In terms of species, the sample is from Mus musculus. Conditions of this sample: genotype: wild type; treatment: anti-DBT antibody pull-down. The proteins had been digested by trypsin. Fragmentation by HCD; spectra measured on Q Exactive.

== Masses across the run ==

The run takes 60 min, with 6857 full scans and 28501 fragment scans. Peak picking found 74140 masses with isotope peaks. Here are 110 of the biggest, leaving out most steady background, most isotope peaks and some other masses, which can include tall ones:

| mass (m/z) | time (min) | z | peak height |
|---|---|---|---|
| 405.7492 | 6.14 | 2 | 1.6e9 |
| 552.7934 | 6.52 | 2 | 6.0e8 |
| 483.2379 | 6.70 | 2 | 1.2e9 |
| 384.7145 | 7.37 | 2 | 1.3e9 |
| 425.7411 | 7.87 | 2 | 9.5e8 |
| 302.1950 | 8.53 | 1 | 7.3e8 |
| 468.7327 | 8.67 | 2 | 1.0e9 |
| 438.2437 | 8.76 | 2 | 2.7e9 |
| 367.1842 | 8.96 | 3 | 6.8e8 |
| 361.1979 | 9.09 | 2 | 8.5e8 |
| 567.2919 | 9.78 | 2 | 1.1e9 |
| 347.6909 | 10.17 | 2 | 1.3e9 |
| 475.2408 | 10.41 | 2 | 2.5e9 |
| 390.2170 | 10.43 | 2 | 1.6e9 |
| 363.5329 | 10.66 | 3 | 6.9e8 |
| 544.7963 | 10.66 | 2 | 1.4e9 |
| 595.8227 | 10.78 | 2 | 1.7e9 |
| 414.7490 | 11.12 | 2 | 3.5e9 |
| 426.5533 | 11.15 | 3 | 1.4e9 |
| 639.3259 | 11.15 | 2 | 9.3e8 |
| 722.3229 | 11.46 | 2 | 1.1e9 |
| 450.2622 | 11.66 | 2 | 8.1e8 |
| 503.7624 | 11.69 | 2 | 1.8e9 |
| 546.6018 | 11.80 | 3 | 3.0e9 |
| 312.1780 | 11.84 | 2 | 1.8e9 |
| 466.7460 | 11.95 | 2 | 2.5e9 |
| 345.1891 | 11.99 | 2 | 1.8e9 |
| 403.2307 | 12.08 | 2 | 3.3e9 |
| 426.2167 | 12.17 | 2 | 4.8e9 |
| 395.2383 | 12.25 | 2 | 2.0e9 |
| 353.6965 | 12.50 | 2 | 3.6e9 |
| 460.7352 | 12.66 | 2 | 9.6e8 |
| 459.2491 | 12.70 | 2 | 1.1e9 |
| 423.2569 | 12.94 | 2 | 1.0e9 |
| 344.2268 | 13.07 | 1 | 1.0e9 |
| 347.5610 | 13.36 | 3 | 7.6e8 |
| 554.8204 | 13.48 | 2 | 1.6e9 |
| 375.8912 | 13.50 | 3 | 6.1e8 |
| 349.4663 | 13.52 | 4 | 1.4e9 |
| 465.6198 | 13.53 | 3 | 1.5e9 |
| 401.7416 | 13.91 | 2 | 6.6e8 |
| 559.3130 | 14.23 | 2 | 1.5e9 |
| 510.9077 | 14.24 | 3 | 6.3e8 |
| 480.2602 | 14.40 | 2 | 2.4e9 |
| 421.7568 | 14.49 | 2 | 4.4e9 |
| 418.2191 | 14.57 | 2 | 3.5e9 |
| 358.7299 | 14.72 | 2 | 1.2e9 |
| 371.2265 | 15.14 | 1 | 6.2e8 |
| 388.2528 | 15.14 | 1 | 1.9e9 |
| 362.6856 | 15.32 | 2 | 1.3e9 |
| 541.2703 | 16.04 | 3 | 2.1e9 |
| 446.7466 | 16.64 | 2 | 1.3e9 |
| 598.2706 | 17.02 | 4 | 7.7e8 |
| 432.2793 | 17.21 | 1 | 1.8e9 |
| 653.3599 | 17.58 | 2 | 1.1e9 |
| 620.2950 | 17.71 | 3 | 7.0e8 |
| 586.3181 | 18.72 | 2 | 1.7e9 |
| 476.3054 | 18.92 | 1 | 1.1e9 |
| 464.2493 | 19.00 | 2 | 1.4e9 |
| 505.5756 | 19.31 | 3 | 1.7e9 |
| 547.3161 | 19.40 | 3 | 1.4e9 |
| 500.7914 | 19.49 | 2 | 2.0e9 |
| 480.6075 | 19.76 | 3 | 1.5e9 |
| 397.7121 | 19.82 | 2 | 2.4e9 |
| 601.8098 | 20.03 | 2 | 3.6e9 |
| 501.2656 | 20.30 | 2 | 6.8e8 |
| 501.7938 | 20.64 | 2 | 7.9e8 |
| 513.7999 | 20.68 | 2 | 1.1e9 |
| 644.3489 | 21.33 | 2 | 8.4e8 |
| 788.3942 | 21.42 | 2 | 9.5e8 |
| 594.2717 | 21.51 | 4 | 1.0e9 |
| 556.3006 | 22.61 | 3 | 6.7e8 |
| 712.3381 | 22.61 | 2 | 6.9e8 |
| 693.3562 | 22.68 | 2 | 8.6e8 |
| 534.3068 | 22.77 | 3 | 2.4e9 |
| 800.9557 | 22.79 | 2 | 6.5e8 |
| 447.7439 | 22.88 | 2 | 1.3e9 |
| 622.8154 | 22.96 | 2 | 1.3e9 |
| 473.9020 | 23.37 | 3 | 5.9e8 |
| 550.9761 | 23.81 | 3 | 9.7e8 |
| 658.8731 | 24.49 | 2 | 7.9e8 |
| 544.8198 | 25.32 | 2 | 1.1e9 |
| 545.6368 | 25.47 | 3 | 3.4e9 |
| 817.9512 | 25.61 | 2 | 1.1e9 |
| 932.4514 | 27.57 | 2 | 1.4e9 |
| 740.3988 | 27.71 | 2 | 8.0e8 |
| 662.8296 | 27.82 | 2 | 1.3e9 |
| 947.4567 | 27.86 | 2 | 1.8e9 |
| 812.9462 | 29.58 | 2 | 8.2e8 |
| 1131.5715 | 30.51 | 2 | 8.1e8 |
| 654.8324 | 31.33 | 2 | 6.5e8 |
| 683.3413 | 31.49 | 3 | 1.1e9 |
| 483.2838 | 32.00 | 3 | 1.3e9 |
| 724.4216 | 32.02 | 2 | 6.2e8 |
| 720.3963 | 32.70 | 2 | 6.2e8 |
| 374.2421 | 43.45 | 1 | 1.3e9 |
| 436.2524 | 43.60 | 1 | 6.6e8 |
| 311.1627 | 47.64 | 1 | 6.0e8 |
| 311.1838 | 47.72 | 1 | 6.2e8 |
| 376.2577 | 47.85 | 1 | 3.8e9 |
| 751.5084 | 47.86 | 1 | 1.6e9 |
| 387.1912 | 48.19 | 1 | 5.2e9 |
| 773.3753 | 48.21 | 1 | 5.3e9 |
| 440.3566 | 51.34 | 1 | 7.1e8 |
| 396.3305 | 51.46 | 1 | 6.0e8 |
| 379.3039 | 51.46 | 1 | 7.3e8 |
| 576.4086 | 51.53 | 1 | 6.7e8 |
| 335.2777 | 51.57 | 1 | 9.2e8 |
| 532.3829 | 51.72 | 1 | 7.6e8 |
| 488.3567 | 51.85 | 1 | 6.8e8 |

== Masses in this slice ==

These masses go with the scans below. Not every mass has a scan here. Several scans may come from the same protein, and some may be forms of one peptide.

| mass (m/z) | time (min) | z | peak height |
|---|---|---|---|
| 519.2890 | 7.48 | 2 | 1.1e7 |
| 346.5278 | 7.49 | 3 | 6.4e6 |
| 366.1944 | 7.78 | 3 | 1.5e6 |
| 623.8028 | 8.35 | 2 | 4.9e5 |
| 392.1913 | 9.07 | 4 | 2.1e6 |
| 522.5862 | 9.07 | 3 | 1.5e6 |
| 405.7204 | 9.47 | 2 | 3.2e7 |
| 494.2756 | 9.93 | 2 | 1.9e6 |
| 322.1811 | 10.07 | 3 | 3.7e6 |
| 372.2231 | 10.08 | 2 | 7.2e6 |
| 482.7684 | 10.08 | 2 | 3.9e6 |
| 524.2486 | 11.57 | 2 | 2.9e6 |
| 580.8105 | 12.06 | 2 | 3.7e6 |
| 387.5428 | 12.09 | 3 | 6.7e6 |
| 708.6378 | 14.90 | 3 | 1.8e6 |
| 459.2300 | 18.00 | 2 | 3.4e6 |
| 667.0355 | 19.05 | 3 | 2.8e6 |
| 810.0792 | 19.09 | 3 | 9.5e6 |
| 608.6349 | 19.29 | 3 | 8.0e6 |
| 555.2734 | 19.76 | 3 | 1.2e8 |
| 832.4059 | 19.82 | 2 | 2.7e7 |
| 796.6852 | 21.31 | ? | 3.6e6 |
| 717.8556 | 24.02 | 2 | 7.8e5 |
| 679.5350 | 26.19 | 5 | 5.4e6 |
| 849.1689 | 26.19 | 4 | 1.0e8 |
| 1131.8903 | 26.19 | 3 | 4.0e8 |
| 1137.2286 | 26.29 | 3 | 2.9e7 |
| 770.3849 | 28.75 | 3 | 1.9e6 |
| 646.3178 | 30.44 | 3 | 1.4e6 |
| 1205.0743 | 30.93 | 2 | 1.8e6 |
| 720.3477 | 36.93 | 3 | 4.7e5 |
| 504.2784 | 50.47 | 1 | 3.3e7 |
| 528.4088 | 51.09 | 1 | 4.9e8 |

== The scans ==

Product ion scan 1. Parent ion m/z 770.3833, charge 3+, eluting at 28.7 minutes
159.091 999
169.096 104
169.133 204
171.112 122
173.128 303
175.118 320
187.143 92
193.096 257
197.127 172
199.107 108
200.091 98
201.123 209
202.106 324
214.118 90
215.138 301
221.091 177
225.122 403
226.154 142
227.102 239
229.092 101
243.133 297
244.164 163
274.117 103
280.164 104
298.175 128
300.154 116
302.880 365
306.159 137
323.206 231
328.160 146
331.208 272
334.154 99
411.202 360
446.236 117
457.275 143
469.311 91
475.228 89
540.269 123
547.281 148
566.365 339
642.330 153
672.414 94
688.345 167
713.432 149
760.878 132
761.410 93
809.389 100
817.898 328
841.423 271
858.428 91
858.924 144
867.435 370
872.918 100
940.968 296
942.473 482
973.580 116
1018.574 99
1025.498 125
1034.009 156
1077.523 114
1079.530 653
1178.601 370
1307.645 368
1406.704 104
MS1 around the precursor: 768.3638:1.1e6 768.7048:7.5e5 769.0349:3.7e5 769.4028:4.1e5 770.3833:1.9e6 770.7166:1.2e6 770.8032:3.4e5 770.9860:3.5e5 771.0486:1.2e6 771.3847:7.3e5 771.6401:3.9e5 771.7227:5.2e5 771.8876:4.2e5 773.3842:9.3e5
Identified fragments:
175.12 → y1 +R
642.33 → y5
841.42 → y7 +AQ
942.47 → y8 +T
1079.53 → y9 +H
540.27 → y9(2+)
1178.60 → y10 +V
1307.65 → y11 +E
1406.70 → y12 +V
760.88 → y13(2+) +N
817.90 → y14(2+) +N
867.44 → y15(2+) +V
940.97 → y16(2+) +F
1034.01 → y17(2+) +W
1077.52 → y18(2+) +S
243.13 → b2 +(+42.01)-IS
809.39 → y14-NH3(2+)
858.43 → y15-H2O(2+)
858.92 → y15-NH3(2+)
1025.50 → y17-NH3(2+)
225.12 → b2-H2O
411.20 → b3-H2O
215.14 → a2
214.12 → internal VN
229.09 → internal NN
274.12 → internal SW
306.16 → internal WF-CO
328.16 → internal VNN
334.15 → internal WF
475.23 → internal FVNN
159.09 → immonium W
Hits:
1. (+42.01)-ISWFVNNVEVHTAQTQTHR	85%
2. another sequence or form	15%

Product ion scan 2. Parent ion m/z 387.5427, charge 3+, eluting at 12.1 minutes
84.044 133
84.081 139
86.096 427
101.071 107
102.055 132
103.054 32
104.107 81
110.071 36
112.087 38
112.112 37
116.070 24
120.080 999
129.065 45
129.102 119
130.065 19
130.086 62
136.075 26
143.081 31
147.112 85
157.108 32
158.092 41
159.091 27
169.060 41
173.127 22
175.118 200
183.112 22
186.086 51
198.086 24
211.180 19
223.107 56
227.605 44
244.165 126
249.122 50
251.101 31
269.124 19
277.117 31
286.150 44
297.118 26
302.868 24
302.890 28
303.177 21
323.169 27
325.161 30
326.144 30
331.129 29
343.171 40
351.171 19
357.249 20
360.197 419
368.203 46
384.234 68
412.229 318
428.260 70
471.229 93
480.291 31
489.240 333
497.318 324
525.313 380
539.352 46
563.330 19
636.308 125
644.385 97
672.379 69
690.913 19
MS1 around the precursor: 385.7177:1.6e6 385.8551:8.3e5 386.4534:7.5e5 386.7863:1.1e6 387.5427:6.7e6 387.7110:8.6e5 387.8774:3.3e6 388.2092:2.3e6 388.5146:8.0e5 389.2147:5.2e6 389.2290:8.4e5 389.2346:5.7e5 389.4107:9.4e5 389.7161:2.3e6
Identified fragments:
175.12 → y1 +R
303.18 → y2 +Q
360.20 → y3 +G
489.24 → y4 +E
636.31 → y5 +F
412.23 → b4
525.31 → b5 +L
672.38 → b6 +F
157.11 → y1-H2O
158.09 → y1-NH3
286.15 → y2-NH3
343.17 → y3-NH3
471.23 → y4-H2O
384.23 → a4
497.32 → a5
644.39 → a6
186.09 → internal GQ
249.12 → internal FE-CO
277.12 → internal FE
84.04 → immonium E-H2O
86.10 → immonium L/I
101.07 → immonium Q
102.06 → immonium E
112.09 → immonium R-NH3
120.08 → immonium F
Hits:
1. RPTGLFEGQR	99%

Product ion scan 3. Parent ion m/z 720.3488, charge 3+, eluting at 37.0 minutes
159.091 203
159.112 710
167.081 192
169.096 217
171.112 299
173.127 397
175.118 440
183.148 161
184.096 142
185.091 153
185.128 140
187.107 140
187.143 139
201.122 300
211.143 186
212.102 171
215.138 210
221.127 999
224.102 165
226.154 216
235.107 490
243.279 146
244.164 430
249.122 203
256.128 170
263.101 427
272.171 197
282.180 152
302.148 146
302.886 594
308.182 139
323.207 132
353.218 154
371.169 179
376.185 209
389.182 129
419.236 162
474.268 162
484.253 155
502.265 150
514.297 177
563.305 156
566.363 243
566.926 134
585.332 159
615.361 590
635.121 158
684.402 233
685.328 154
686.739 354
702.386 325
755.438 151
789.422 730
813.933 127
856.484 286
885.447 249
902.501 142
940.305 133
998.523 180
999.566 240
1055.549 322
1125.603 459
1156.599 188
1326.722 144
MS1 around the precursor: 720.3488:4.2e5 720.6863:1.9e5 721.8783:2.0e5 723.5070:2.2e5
Identified fragments: none
Hits: none found

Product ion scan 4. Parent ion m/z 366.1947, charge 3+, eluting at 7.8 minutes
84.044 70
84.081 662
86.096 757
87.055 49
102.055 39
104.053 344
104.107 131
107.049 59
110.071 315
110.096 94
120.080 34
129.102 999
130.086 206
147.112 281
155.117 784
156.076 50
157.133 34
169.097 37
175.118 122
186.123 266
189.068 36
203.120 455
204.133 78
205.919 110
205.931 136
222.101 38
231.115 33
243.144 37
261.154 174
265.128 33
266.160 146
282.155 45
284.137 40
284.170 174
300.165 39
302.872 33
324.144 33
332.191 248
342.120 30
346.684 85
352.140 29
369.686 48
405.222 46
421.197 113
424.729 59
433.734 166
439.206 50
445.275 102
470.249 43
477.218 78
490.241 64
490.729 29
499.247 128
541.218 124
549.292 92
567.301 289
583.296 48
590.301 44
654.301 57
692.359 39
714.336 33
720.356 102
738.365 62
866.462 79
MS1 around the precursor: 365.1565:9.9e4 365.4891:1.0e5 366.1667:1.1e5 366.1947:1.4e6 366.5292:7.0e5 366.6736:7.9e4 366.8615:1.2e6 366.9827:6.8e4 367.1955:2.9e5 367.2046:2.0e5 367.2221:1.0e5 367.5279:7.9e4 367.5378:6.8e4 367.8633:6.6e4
Identified fragments:
147.11 → y1 +K
284.17 → y2 +H
470.25 → y3 +W
567.30 → y4 +P
405.22 → y7(2+) +GGK
866.46 → y8 +G
433.73 → y8(2+)
231.12 → b2 +VM
129.10 → y1-H2O
130.09 → y1-NH3
266.16 → y2-H2O
549.29 → y4-H2O
203.12 → a2
243.14 → internal GGK
300.17 → internal GGGK
421.20 → internal PWH
84.08 → immonium K-NH3
104.05 → immonium M
110.07 → immonium H
Hits:
1. VMGGGKPWHK	99%

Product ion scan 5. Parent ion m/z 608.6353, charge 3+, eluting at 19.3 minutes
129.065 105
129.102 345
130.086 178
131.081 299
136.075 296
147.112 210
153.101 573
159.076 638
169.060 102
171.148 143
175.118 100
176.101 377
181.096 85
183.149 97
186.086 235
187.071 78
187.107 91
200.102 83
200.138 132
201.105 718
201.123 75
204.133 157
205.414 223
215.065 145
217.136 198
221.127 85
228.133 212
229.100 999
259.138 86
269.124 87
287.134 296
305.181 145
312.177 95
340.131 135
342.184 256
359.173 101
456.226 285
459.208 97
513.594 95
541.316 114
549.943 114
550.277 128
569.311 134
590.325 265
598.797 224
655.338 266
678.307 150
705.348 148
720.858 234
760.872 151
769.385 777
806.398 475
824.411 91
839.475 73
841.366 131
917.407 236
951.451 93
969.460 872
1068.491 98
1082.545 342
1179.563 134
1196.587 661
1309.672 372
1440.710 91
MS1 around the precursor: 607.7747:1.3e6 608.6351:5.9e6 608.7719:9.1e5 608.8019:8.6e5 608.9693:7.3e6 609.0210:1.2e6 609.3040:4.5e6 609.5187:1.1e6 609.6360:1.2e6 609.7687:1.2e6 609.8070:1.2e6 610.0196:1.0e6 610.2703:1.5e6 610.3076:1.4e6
Identified fragments:
147.11 → y1 +K
204.13 → y2 +G
305.18 → y3 +T
590.33 → y5 +RE
705.35 → y6 +D
806.40 → y7 +T
969.46 → y8 +Y
1082.55 → y9 +L
1196.59 → y10 +N
598.80 → y10(2+)
1309.67 → y11 +I
655.34 → y11(2+)
1440.71 → y12 +M
720.86 → y12(2+)
769.39 → y13(2+) +P
159.08 → b2 +TG
287.13 → b3 +Q
129.10 → y1-H2O
130.09 → y1-NH3
187.11 → y2-NH3
951.45 → y8-H2O
1179.56 → y10-NH3
760.87 → y13-NH3(2+)
824.41 → y14-H2O(2+)
269.12 → b3-H2O
131.08 → a2
259.14 → a3
186.09 → internal GQ
200.14 → internal IN-CO
201.11 → internal PM-CO
228.13 → internal IN
229.10 → internal PM
342.18 → internal PMI
359.17 → internal MIN
456.23 → internal PMIN
569.31 → internal PMINL
136.08 → immonium Y
Hits:
1. TGQPMINLYTDRETGK	99%

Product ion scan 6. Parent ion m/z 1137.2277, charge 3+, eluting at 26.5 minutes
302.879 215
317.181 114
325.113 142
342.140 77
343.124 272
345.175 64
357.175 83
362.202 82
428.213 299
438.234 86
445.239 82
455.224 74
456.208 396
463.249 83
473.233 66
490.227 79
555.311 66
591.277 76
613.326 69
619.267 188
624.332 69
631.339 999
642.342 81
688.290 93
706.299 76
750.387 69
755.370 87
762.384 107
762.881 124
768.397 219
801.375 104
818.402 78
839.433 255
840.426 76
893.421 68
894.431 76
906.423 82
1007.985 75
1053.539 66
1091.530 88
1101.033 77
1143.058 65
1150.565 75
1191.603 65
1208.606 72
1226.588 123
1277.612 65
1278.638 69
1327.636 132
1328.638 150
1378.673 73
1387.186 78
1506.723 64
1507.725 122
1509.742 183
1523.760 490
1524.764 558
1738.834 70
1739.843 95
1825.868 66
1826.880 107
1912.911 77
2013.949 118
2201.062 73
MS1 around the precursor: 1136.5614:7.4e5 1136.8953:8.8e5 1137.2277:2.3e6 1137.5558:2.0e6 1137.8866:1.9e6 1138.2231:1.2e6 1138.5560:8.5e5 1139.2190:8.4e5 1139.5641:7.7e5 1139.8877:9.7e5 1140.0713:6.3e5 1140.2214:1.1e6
Identified fragments: none
Hits: unassigned

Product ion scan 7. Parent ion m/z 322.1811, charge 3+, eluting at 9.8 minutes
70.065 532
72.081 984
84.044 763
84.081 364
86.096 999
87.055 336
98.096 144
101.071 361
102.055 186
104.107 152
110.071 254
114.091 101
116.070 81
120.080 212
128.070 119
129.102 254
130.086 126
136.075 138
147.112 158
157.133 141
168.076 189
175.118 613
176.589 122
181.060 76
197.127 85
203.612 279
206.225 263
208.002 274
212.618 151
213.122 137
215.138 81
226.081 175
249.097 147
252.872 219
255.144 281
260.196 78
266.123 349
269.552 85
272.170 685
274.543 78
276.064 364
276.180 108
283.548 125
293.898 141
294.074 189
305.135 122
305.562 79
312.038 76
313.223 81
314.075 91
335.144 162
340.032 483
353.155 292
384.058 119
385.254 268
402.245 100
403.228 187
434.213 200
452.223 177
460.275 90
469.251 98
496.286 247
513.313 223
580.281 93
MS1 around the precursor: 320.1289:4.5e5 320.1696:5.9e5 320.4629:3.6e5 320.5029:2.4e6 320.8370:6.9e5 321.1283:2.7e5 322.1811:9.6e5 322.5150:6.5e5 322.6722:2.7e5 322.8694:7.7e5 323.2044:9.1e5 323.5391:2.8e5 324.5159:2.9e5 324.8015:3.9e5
Identified fragments:
175.12 → y1 +R
272.17 → y2 +P
385.25 → y3 +L
513.31 → y4 +Q
266.12 → b2 +HQ
353.16 → b3 +S
452.22 → b4 +V
580.28 → b5 +Q
255.14 → y2-NH3
496.29 → y4-NH3
249.10 → b2-NH3
335.14 → b3-H2O
168.08 → b3-H2O(2+)
434.21 → b4-H2O
70.07 → immonium P
72.08 → immonium V
84.04 → immonium Q-NH3
86.10 → immonium L/I
101.07 → immonium Q
110.07 → immonium H
Hits:
1. HQSVQLPR	99%

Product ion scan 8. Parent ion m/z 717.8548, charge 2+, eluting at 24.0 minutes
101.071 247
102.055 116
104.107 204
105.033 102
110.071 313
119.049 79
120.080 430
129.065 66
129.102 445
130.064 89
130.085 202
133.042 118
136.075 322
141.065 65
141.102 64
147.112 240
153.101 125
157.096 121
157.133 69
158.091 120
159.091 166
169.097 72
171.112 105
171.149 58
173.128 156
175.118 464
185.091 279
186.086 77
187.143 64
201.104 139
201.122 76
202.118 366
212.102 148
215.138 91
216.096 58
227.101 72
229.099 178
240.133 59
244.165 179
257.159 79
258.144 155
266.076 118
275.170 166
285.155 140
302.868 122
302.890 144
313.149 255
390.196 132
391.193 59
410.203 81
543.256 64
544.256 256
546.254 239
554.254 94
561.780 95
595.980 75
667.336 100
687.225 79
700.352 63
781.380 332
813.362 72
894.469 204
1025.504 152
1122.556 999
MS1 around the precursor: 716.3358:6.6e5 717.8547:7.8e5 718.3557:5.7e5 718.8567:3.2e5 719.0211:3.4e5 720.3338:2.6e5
Identified fragments:
175.12 → y1 +R
391.19 → y3 +TD
554.25 → y4 +Y
667.34 → y5 +L
781.38 → y6 +N
894.47 → y7 +I
1025.50 → y8 +M
1122.56 → y9 +P
561.78 → y9(2+)
185.09 → b2 +(+26.02)-TG
313.15 → b3 +Q
410.20 → b4 +P
158.09 → y1-NH3
157.10 → a2
285.16 → a3
101.07 → immonium Q
136.08 → immonium Y
Hits:
1. (+26.02)-TGQPMINLYTDR	80%
2. another sequence or form	20%

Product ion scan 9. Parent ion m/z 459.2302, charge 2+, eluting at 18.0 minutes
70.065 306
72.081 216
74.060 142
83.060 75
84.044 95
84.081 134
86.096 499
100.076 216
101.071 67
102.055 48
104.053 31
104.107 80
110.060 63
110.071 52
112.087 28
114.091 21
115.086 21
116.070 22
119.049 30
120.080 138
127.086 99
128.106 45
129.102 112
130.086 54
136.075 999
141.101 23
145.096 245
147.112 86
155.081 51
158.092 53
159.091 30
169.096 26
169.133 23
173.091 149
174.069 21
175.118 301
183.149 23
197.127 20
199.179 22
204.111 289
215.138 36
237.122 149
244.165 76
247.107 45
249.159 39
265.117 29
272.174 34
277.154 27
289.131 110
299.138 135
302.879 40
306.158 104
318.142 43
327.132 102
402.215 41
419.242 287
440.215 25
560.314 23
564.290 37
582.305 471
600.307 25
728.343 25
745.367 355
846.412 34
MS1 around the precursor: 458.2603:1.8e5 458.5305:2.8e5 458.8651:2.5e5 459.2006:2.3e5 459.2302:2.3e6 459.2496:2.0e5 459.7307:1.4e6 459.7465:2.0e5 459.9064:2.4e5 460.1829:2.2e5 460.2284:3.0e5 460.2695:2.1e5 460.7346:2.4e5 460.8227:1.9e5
Identified fragments:
175.12 → y1 +R
306.16 → y2 +M
419.24 → y3 +I
582.31 → y4 +Y
745.37 → y5 +Y
846.41 → y6 +T
173.09 → b2 +AT
158.09 → y1-NH3
289.13 → y2-NH3
402.22 → y3-NH3
564.29 → y4-H2O
728.34 → y5-NH3
155.08 → b2-H2O
318.14 → b3-H2O
145.10 → a2
237.12 → internal TY-CO
247.11 → internal TY-H2O
249.16 → internal YI-CO
265.12 → internal TY
277.15 → internal YI
299.14 → internal YY-CO
327.13 → internal YY
440.22 → internal YYI
74.06 → immonium T
86.10 → immonium L/I
104.05 → immonium M
112.09 → immonium R-NH3
136.08 → immonium Y
Hits:
1. ATYYIMR	99%

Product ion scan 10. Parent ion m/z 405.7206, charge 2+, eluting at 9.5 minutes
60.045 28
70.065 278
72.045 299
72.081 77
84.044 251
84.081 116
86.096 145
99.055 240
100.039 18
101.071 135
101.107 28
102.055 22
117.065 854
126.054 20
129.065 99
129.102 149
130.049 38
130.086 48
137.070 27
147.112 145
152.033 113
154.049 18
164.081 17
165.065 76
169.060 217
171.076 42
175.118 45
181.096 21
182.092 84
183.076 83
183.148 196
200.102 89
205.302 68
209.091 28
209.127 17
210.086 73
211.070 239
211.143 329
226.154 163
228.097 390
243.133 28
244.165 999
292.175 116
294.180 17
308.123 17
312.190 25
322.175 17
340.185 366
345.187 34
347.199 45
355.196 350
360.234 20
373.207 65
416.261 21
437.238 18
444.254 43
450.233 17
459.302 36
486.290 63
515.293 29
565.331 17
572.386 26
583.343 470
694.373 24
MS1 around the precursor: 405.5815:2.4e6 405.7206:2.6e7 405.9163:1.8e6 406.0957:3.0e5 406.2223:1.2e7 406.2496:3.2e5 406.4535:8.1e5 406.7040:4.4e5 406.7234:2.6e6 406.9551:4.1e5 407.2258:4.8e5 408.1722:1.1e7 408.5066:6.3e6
Identified fragments:
147.11 → y1 +K
244.17 → y2 +P
373.21 → y3 +E
486.29 → y4 +L
583.34 → y5 +P
292.18 → y5(2+)
100.04 → b1 +(+42.01)-G
228.10 → b2 +Q
129.10 → y1-H2O
130.09 → y1-NH3
226.15 → y2-H2O
355.20 → y3-H2O
565.33 → y5-H2O
694.37 → y6-NH3
347.20 → y6-H2O(2+)
210.09 → b2-H2O
211.07 → b2-NH3
308.12 → b3-NH3
72.05 → a1
200.10 → a2
183.15 → internal PL-CO
211.14 → internal PL
243.13 → internal LE
322.18 → internal PLE-H2O
340.19 → internal PLE
437.24 → internal PLEP
70.07 → immonium P
84.04 → immonium E-H2O
84.08 → immonium K-NH3
86.10 → immonium L/I
101.07 → immonium Q
101.11 → immonium K
102.06 → immonium E
Hits:
1. (+42.01)-GQPLEPK	70%
2. another sequence or form	30%

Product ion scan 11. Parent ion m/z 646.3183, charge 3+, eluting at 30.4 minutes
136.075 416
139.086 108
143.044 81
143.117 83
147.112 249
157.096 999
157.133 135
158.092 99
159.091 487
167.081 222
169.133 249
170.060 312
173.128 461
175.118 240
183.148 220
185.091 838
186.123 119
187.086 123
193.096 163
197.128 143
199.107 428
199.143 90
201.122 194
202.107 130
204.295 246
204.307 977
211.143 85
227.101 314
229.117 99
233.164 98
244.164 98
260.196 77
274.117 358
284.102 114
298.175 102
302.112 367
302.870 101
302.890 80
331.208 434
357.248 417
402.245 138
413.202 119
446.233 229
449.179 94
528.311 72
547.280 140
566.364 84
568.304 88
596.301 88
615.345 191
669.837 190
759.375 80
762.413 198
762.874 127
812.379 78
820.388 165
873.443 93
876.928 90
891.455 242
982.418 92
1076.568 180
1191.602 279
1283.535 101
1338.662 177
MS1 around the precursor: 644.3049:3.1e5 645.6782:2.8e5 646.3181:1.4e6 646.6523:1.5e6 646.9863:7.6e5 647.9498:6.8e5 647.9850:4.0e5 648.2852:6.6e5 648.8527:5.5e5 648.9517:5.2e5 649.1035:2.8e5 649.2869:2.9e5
Identified fragments:
147.11 → y1 +K
260.20 → y2 +I
357.25 → y3 +P
528.31 → y5 +GN
615.35 → y6 +S
762.41 → y7 +F
891.46 → y8 +E
446.23 → y8(2+)
1076.57 → y10 +GK
1191.60 → y11 +D
596.30 → y11(2+)
1338.66 → y12 +F
669.84 → y12(2+)
762.87 → y13(2+) +W
820.39 → y14(2+) +D
876.93 → y15(2+) +I
185.09 → b2 +(+42.01)-AA
298.18 → b3 +I
413.20 → b4 +D
873.44 → y8-H2O
167.08 → b2-H2O
157.10 → a2
183.15 → internal PI-CO
186.12 → internal GK
201.12 → internal ID-CO
211.14 → internal PI
229.12 → internal ID
274.12 → internal DW-CO
302.11 → internal DW
449.18 → internal DWF
159.09 → immonium W
Hits:
1. (+42.01)-AAIDWFDGKEFSGNPIK	80%
2. another sequence or form	20%

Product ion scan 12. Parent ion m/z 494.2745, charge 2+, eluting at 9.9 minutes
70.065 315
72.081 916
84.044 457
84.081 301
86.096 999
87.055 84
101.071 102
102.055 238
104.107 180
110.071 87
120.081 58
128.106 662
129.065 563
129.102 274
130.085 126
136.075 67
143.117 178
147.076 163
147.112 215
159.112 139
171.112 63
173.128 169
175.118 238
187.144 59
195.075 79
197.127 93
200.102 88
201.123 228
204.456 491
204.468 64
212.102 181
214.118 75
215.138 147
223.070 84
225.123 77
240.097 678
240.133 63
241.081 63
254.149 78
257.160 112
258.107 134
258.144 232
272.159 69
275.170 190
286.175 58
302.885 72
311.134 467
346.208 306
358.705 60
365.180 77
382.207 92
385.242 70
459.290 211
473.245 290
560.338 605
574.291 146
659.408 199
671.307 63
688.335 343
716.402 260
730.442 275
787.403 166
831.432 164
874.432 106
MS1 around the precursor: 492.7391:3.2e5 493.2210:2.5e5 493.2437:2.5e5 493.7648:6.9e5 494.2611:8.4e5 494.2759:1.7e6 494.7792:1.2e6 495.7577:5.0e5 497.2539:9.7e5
Identified fragments:
147.11 → y1 +K
275.17 → y2 +Q
346.21 → y3 +A
459.29 → y4 +L
560.34 → y5 +T
659.41 → y6 +V
730.44 → y7 +A
258.11 → b2 +EQ
129.10 → y1-H2O
130.09 → y1-NH3
257.16 → y2-H2O
258.14 → y2-NH3
272.16 → y5-NH3(2+)
240.10 → b2-H2O
241.08 → b2-NH3
311.13 → b3-H2O
102.06 → a1
143.12 → internal AV-CO
171.11 → internal AV
173.13 → internal VT-CO
187.14 → internal TL-CO
197.13 → internal TL-H2O
200.10 → internal QA
201.12 → internal VT
215.14 → internal TL
286.18 → internal TLA
385.24 → internal AVTL
72.08 → immonium V
84.04 → immonium E-H2O
84.08 → immonium K-NH3
86.10 → immonium L/I
101.07 → immonium Q
Hits:
1. EQAVTLAQK	99%

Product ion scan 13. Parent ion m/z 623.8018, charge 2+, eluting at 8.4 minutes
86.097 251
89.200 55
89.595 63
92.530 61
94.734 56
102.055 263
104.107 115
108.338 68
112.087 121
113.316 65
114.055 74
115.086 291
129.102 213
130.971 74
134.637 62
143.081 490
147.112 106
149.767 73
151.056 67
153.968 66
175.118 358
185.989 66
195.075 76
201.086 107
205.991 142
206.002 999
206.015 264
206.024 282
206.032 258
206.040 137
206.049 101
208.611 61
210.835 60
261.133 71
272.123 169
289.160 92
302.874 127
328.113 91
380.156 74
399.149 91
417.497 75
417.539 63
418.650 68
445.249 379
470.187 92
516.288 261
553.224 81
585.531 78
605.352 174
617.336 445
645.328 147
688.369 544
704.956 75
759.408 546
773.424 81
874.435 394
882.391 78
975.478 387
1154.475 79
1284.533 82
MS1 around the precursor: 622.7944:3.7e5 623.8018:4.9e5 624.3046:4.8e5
Identified fragments:
175.12 → y1 +R
289.16 → y2 +N
445.25 → y4 +GV
516.29 → y5 +A
617.34 → y6 +T
688.37 → y7 +A
759.41 → y8 +A
874.44 → y9 +D
975.48 → y10 +T
143.08 → b2 +AA
272.12 → b3 +E
470.19 → b5-H2O
115.09 → a2
201.09 → internal AE
102.06 → immonium E
112.09 → immonium R-NH3
Hits:
1. AAETDAATAGVNR	99%

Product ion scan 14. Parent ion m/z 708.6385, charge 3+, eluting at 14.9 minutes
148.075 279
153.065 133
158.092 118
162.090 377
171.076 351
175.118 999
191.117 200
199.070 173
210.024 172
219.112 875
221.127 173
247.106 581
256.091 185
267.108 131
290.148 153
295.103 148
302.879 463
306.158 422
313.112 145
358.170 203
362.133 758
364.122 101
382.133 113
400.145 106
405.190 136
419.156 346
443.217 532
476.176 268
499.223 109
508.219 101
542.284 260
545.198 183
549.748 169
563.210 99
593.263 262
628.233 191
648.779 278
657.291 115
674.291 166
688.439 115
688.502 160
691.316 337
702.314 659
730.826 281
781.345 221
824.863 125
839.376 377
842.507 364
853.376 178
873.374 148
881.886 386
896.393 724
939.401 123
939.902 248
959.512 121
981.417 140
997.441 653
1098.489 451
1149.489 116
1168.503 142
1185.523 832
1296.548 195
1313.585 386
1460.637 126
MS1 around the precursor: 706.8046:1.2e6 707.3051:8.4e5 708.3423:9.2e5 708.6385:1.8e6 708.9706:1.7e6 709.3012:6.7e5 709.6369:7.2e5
Identified fragments:
175.12 → y1 +R
306.16 → y2 +M
443.22 → y3 +H
542.28 → y4 +V
702.31 → y5 +C(+57.02)
839.38 → y6 +H
896.39 → y7 +G
997.44 → y8 +T
499.22 → y8(2+)
1098.49 → y9 +T
549.75 → y9(2+)
1185.52 → y10 +S
593.26 → y10(2+)
1313.59 → y11 +Q
657.29 → y11(2+)
1460.64 → y12 +F
730.83 → y12(2+)
781.35 → y13(2+) +T
824.86 → y14(2+) +S
853.38 → y15(2+) +G
881.89 → y16(2+) +G
247.11 → b2 +(+26.02)-YG
362.13 → b3 +D
419.16 → b4 +G
476.18 → b5 +G
563.21 → b6 +S
158.09 → y1-NH3
1168.50 → y10-NH3
1296.55 → y11-NH3
648.78 → y11-NH3(2+)
873.37 → y16-NH3(2+)
545.20 → b6-H2O
162.09 → a1
219.11 → a2
Hits:
1. (+26.02)-YGDGGSTFQSTTGHC(+57.02)VHMR	90%

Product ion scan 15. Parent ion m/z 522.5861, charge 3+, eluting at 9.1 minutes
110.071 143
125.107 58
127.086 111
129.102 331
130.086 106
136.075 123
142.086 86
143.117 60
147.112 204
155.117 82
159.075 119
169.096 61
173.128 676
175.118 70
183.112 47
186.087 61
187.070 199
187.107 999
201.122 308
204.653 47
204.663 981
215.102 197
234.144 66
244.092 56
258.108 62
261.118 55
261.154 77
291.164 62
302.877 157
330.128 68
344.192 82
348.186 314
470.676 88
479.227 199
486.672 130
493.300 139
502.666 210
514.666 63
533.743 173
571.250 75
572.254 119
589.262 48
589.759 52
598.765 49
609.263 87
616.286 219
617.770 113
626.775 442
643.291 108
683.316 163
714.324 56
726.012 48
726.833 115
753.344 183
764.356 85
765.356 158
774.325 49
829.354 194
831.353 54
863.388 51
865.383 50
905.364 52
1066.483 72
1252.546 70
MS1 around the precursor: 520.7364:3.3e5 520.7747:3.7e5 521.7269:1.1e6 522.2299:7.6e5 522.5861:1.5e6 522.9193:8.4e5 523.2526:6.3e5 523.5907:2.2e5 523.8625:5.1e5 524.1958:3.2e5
Identified fragments:
147.11 → y1 +K
234.14 → y2 +S
291.16 → y3 +G
348.19 → y4 +G
479.23 → y5 +M
616.29 → y6 +H
753.34 → y7 +H
1066.48 → y10 +GQQ
533.74 → y10(2+)
1252.55 → y12 +GE
626.78 → y12(2+)
683.32 → y13(2+) +I
726.83 → y14(2+) +S
201.12 → b2 +LS
129.10 → y1-H2O
130.09 → y1-NH3
863.39 → y8-H2O
589.26 → y11-H2O(2+)
617.77 → y12-H2O(2+)
183.11 → b2-H2O
173.13 → a2
244.09 → internal GEG
110.07 → immonium H
589.76 → y11-H2O(2+) isotope
Hits:
1. LSIGEGQQHHMGGSK	99%

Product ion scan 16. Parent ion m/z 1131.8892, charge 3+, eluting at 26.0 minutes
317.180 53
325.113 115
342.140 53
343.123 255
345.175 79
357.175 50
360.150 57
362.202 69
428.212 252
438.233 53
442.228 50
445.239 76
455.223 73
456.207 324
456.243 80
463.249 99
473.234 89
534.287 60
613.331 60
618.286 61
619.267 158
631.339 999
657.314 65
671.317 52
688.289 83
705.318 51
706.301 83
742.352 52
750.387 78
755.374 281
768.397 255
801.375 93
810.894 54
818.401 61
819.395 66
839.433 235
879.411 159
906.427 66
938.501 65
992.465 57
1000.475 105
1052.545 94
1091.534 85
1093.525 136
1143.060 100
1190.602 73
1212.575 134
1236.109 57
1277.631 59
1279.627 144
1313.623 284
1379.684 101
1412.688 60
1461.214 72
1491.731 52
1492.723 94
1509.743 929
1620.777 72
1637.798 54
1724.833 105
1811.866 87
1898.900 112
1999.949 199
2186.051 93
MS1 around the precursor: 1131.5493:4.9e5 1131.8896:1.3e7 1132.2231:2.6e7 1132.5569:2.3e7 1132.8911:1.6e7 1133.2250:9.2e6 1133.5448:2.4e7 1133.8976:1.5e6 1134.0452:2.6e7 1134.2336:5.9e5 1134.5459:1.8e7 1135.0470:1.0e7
Identified fragments:
362.20 → y3 +NTK
463.25 → y4 +T
534.29 → y5 +A
631.34 → y6 +P
768.40 → y7 +H
839.43 → y8 +A
938.50 → y9 +V
1052.55 → y10 +N
1212.58 → y11 +C(+57.02)
1313.62 → y12 +T
657.31 → y12(2+)
1412.69 → y13 +V
1509.74 → y14 +P
755.37 → y14(2+)
1637.80 → y15 +Q
1724.83 → y16 +S
1811.87 → y17 +S
1898.90 → y18 +S
1999.95 → y19 +T
1000.48 → y19(2+)
2186.05 → y21 +SV
1093.53 → y21(2+)
1143.06 → y22(2+) +V
1236.11 → y24(2+) +SV
1279.63 → y25(2+) +S
1379.68 → y27(2+) +SL
1461.21 → y28(2+) +Y
360.15 → b4
473.23 → b5 +L
345.18 → y3-NH3
445.24 → y4-H2O
613.33 → y6-H2O
750.39 → y7-H2O
1491.73 → y14-H2O
1492.72 → y14-NH3
1620.78 → y15-NH3
810.89 → y15-NH3(2+)
342.14 → b4-H2O
343.12 → b4-NH3
455.22 → b5-H2O
456.21 → b5-NH3
618.29 → b6-H2O
619.27 → b6-NH3
705.32 → b7-H2O
706.30 → b7-NH3
818.40 → b8-H2O
992.47 → b10-H2O
1091.53 → b11-H2O
1190.60 → b12-H2O
1277.63 → b13-H2O
671.32 → internal PVTC(+57.02)NV
Hits:
1. QSSGLYSLSSVVSVTSSSQPVTC(+57.02)NVAHPATNTK	99%

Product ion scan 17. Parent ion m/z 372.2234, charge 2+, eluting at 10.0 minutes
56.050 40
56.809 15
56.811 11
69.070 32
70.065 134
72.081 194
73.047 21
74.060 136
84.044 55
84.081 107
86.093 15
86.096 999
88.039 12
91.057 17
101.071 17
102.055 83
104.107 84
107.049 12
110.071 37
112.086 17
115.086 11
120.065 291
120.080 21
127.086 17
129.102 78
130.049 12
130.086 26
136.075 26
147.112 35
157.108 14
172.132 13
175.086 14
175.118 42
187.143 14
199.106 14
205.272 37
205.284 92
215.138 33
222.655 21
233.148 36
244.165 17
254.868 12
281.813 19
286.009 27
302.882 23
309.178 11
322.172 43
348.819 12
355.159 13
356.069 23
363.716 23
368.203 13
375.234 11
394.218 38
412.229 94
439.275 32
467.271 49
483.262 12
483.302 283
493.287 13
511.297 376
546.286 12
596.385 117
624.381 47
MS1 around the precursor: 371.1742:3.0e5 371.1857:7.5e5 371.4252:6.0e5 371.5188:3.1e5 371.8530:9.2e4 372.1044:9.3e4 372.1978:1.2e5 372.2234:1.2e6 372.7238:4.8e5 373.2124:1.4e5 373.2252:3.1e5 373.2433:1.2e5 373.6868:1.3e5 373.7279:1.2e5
Identified fragments:
120.07 → y1 +T
233.15 → y2 +I
412.23 → b4
511.30 → b5 +V
624.38 → b6 +I
102.06 → y1-H2O
215.14 → y2-H2O
394.22 → b4-H2O
493.29 → b5-H2O
483.30 → a5
596.39 → a6
199.11 → internal PT
70.07 → immonium P
72.08 → immonium V
74.06 → immonium T
86.10 → immonium L/I
112.09 → immonium R-NH3
Hits:
1. RGPTVIT	85%
2. another sequence or form	15%

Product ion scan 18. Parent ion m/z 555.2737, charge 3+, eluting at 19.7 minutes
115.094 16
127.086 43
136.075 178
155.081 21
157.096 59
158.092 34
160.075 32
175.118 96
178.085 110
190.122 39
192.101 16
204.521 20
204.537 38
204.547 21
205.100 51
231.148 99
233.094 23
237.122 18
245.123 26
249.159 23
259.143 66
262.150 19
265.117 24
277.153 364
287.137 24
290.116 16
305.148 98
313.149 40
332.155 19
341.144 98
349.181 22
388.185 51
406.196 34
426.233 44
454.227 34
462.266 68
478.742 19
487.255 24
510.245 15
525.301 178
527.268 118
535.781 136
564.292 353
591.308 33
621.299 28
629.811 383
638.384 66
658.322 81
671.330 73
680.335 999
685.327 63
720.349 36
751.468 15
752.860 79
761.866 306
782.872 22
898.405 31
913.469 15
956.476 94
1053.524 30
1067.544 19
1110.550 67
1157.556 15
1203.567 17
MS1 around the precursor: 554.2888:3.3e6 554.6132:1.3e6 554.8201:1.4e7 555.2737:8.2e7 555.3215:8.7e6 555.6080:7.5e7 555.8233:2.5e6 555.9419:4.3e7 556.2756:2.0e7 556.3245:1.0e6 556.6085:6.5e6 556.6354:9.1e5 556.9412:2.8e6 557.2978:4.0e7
Identified fragments:
175.12 → y1 +R
262.15 → y2 +S
349.18 → y3 +S
462.27 → y4 +L
591.31 → y5 +E
720.35 → y6 +E
487.26 → y8(2+) +PR
535.78 → y9(2+) +P
564.29 → y10(2+) +G
629.81 → y11(2+) +M
680.34 → y12(2+) +T
761.87 → y13(2+) +Y
305.15 → b2 +(+42.01)-VY
406.20 → b3 +T
658.32 → b11(2+)
158.09 → y1-NH3
245.12 → y2-NH3
332.16 → y3-NH3
956.48 → y8-NH3
478.74 → y8-NH3(2+)
1053.52 → y9-NH3
527.27 → y9-NH3(2+)
1110.55 → y10-NH3
621.30 → y11-NH3(2+)
671.33 → y12-H2O(2+)
752.86 → y13-H2O(2+)
287.14 → b2-H2O
388.19 → b3-H2O
277.15 → a2
127.09 → internal GP-CO
155.08 → internal GP
205.10 → internal TM-CO
233.09 → internal TM
237.12 → internal YT-CO
265.12 → internal YT
290.12 → internal TMG
136.08 → immonium Y
Hits:
1. (+42.01)-VYTMGPPREELSSR	85%
2. another sequence or form	15%

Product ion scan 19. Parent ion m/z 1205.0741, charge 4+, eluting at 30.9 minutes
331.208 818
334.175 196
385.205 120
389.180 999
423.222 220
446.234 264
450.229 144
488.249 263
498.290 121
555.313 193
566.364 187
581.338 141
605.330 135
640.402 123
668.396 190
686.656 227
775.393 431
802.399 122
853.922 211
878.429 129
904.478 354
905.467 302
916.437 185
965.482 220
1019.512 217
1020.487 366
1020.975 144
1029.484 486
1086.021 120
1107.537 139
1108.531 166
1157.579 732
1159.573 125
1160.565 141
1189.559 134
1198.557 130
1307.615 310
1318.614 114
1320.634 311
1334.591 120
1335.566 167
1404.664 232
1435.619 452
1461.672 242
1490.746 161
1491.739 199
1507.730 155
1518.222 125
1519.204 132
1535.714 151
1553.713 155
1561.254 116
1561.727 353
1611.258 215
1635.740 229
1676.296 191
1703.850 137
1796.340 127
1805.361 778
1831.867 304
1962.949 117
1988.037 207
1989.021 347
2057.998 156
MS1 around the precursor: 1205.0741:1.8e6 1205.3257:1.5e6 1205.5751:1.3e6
Identified fragments: none
Hits: no confident match

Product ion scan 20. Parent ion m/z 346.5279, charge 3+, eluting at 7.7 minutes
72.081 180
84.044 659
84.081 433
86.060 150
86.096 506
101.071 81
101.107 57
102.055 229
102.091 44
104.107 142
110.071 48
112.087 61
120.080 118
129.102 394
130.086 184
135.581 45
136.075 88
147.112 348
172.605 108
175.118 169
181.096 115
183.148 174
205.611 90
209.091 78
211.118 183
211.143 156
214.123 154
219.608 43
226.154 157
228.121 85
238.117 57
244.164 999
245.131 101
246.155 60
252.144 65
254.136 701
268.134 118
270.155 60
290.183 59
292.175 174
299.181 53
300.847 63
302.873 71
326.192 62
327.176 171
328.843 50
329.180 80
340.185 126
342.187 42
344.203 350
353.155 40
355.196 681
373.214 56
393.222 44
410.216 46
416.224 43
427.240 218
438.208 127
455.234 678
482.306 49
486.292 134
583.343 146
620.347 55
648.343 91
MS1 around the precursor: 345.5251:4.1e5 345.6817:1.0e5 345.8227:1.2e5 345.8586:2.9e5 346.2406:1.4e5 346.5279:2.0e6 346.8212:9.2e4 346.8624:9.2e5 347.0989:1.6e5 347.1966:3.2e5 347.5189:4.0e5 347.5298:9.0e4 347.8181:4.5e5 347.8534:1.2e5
Identified fragments:
147.11 → y1 +K
244.16 → y2 +P
486.29 → y4 +LE
583.34 → y5 +P
292.18 → y5(2+)
270.16 → b2 +(+42.01)-AR
135.58 → b2(2+)
327.18 → b3 +G
455.23 → b4 +Q
228.12 → b4(2+)
129.10 → y1-H2O
130.09 → y1-NH3
226.15 → y2-H2O
355.20 → y3-H2O
252.14 → b2-H2O
438.21 → b4-NH3
219.61 → b4-NH3(2+)
268.13 → b5-NH3(2+)
648.34 → b6-NH3
86.06 → a1
299.18 → a3
427.24 → a4
183.15 → internal PL-CO
211.14 → internal PL
340.19 → internal PLE
342.19 → internal RGQ
84.04 → immonium E-H2O
84.08 → immonium K-NH3
86.10 → immonium L/I
101.07 → immonium Q
101.11 → immonium K
102.06 → immonium E
112.09 → immonium R-NH3
Hits:
1. (+42.01)-ARGQPLEPK	85%
2. another sequence or form	15%

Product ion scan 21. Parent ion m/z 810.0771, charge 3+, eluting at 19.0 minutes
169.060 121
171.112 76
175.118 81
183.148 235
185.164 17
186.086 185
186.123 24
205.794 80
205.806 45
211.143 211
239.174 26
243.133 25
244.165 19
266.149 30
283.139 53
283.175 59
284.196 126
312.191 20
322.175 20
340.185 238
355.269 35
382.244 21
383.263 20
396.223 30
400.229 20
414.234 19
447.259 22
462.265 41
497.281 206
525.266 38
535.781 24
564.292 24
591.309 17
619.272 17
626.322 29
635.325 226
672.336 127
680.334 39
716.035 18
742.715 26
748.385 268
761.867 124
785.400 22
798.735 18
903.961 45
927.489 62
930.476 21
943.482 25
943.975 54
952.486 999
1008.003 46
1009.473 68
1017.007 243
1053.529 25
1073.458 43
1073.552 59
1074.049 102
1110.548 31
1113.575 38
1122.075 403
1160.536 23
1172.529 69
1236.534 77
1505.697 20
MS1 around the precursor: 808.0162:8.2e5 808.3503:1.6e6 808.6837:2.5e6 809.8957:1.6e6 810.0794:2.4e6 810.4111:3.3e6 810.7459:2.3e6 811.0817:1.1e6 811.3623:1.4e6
Compared with scan 18, this peptide measures about 764.41 Da heavier. The peaks in common include that scan's y1, y4, y5, y9(2+), y10(2+), y12(2+) and y13(2+).
Identified fragments:
175.12 → y1 +R
462.27 → y4 +LSS
591.31 → y5 +E
535.78 → y9(2+)
564.29 → y10(2+) +G
680.33 → y12(2+) +TM
761.87 → y13(2+) +Y
903.96 → y15(2+) +K(+57.02)V
952.49 → y16(2+) +P
1017.01 → y17(2+) +E
1073.55 → y18(2+) +L
716.04 → y18(3+)
1122.08 → y19(2+) +P
748.39 → y19(3+)
186.09 → b2 +GQ
283.14 → b3 +P
396.22 → b4 +L
525.27 → b5 +E
1053.53 → y9-NH3
1110.55 → y10-NH3
1505.70 → y13-NH3
943.48 → y16-H2O(2+)
943.98 → y16-NH3(2+)
1008.00 → y17-H2O(2+)
169.06 → b2-NH3
183.15 → internal PL-CO
211.14 → internal PL
243.13 → internal LE
283.18 → internal PK(+57.02)
322.18 → internal PLE-H2O
340.19 → internal PLE
382.24 → internal PK(+57.02)V
1074.05 → y18(2+) isotope
Hits:
1. GQPLEPK(+57.02)VYTMGPPREELSSR	75%
2. another sequence or form	25%

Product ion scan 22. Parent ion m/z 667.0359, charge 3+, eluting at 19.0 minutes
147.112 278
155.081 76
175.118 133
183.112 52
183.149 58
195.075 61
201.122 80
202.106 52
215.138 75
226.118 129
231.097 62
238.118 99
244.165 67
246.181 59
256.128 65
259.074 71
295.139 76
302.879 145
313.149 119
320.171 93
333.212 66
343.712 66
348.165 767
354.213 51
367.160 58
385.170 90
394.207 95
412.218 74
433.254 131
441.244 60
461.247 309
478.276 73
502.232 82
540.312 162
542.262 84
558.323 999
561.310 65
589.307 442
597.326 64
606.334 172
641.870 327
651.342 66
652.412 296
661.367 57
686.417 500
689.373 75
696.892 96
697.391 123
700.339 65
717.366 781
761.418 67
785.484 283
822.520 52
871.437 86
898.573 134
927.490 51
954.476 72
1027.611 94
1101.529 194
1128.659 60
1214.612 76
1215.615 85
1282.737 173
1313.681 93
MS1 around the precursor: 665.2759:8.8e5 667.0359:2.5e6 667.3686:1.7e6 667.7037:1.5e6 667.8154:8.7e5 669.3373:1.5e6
Identified fragments:
147.11 → y1 +K
246.18 → y2 +V
333.21 → y3 +S
558.32 → y6 +PGA
686.42 → y7 +K
343.71 → y7(2+)
785.48 → y8 +V
898.57 → y9 +L
1101.53 → b10
1214.61 → b11 +L
1313.68 → b12 +V
540.31 → y6-H2O
226.12 → internal PGA
313.15 → internal PGAS
354.21 → internal KPGA
412.22 → internal PGASV
1215.62 → b11 isotope
Hits:
1. QVQLQQPGAELVKPGASVK and a sodium ion in place of a proton (+21.982 Da), position not fixed by the fragments	40%
2. another sequence or form	60%

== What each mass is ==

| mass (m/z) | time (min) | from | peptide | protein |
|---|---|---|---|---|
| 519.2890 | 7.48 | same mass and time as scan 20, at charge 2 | (+42.01)-ARGQPLEPK | - |
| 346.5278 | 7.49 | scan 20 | (+42.01)-ARGQPLEPK | - |
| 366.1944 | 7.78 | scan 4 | VMGGGKPWHK | Csrp3 |
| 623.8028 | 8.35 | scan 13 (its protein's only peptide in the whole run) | AAETDAATAGVNR | Rftn1 (rests on one peptide) |
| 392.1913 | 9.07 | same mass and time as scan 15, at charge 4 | LSIGEGQQHHMGGSK | Fgg |
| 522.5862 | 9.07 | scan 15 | LSIGEGQQHHMGGSK | Fgg |
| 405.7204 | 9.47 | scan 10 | (+42.01)-GQPLEPK (uncertain) | - |
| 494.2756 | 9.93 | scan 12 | EQAVTLAQK | Sucla2 |
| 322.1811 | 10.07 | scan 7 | HQSVQLPR | Ptbp1 |
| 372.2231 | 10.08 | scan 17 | RGPTVIT | Pgm5 |
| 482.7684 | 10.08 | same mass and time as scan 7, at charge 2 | HQSVQLPR | Ptbp1 |
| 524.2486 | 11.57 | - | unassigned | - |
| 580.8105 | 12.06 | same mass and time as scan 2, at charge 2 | RPTGLFEGQR | Pgm5 |
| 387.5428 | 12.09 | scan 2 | RPTGLFEGQR | Pgm5 |
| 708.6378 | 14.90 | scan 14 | (+26.02)-YGDGGSTFQSTTGHC(+57.02)VHMR | Hnrnph1 |
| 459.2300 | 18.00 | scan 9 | ATYYIMR | Pgm5 |
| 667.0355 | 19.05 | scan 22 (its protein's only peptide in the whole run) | QVQLQQPGAELVKPGASVK + a sodium ion in place of a proton (+21.982 Da) (site open) (only a guess) | Ighv1-72 (or a close relative), if the peptide is right (rests on one peptide) |
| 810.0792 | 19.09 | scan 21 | GQPLEPK(+57.02)VYTMGPPREELSSR (uncertain) | - |
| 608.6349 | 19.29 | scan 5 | TGQPMINLYTDRETGK | Fus |
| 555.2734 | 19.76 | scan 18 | (+42.01)-VYTMGPPREELSSR | - |
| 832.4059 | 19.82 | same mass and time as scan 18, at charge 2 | (+42.01)-VYTMGPPREELSSR | - |
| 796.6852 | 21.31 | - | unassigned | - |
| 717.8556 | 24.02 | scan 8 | (+26.02)-TGQPMINLYTDR (uncertain) | Fus, if the peptide is right |
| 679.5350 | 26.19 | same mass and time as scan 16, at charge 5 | QSSGLYSLSSVVSVTSSSQPVTC(+57.02)NVAHPATNTK | - |
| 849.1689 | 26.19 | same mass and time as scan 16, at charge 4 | QSSGLYSLSSVVSVTSSSQPVTC(+57.02)NVAHPATNTK | - |
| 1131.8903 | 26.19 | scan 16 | QSSGLYSLSSVVSVTSSSQPVTC(+57.02)NVAHPATNTK | - |
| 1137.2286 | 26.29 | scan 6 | unassigned | - |
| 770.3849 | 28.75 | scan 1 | (+42.01)-ISWFVNNVEVHTAQTQTHR | Ighg2a (or a close relative) |
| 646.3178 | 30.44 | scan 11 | (+42.01)-AAIDWFDGKEFSGNPIK (uncertain) | Fus, if the peptide is right |
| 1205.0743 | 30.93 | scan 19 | unassigned | - |
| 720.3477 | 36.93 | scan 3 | unassigned | - |
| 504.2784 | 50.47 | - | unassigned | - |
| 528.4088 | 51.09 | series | likely a PEG-type polymer or detergent, one of a series with steps of C2H4O | - |

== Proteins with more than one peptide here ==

- Scans 2, 9 and 17: 3 peptides of Phosphoglucomutase-like protein 5 (Pgm5, Q8BZF8). These scans cover residues 29-38, 442-448 and 561-567 of its 567 residues.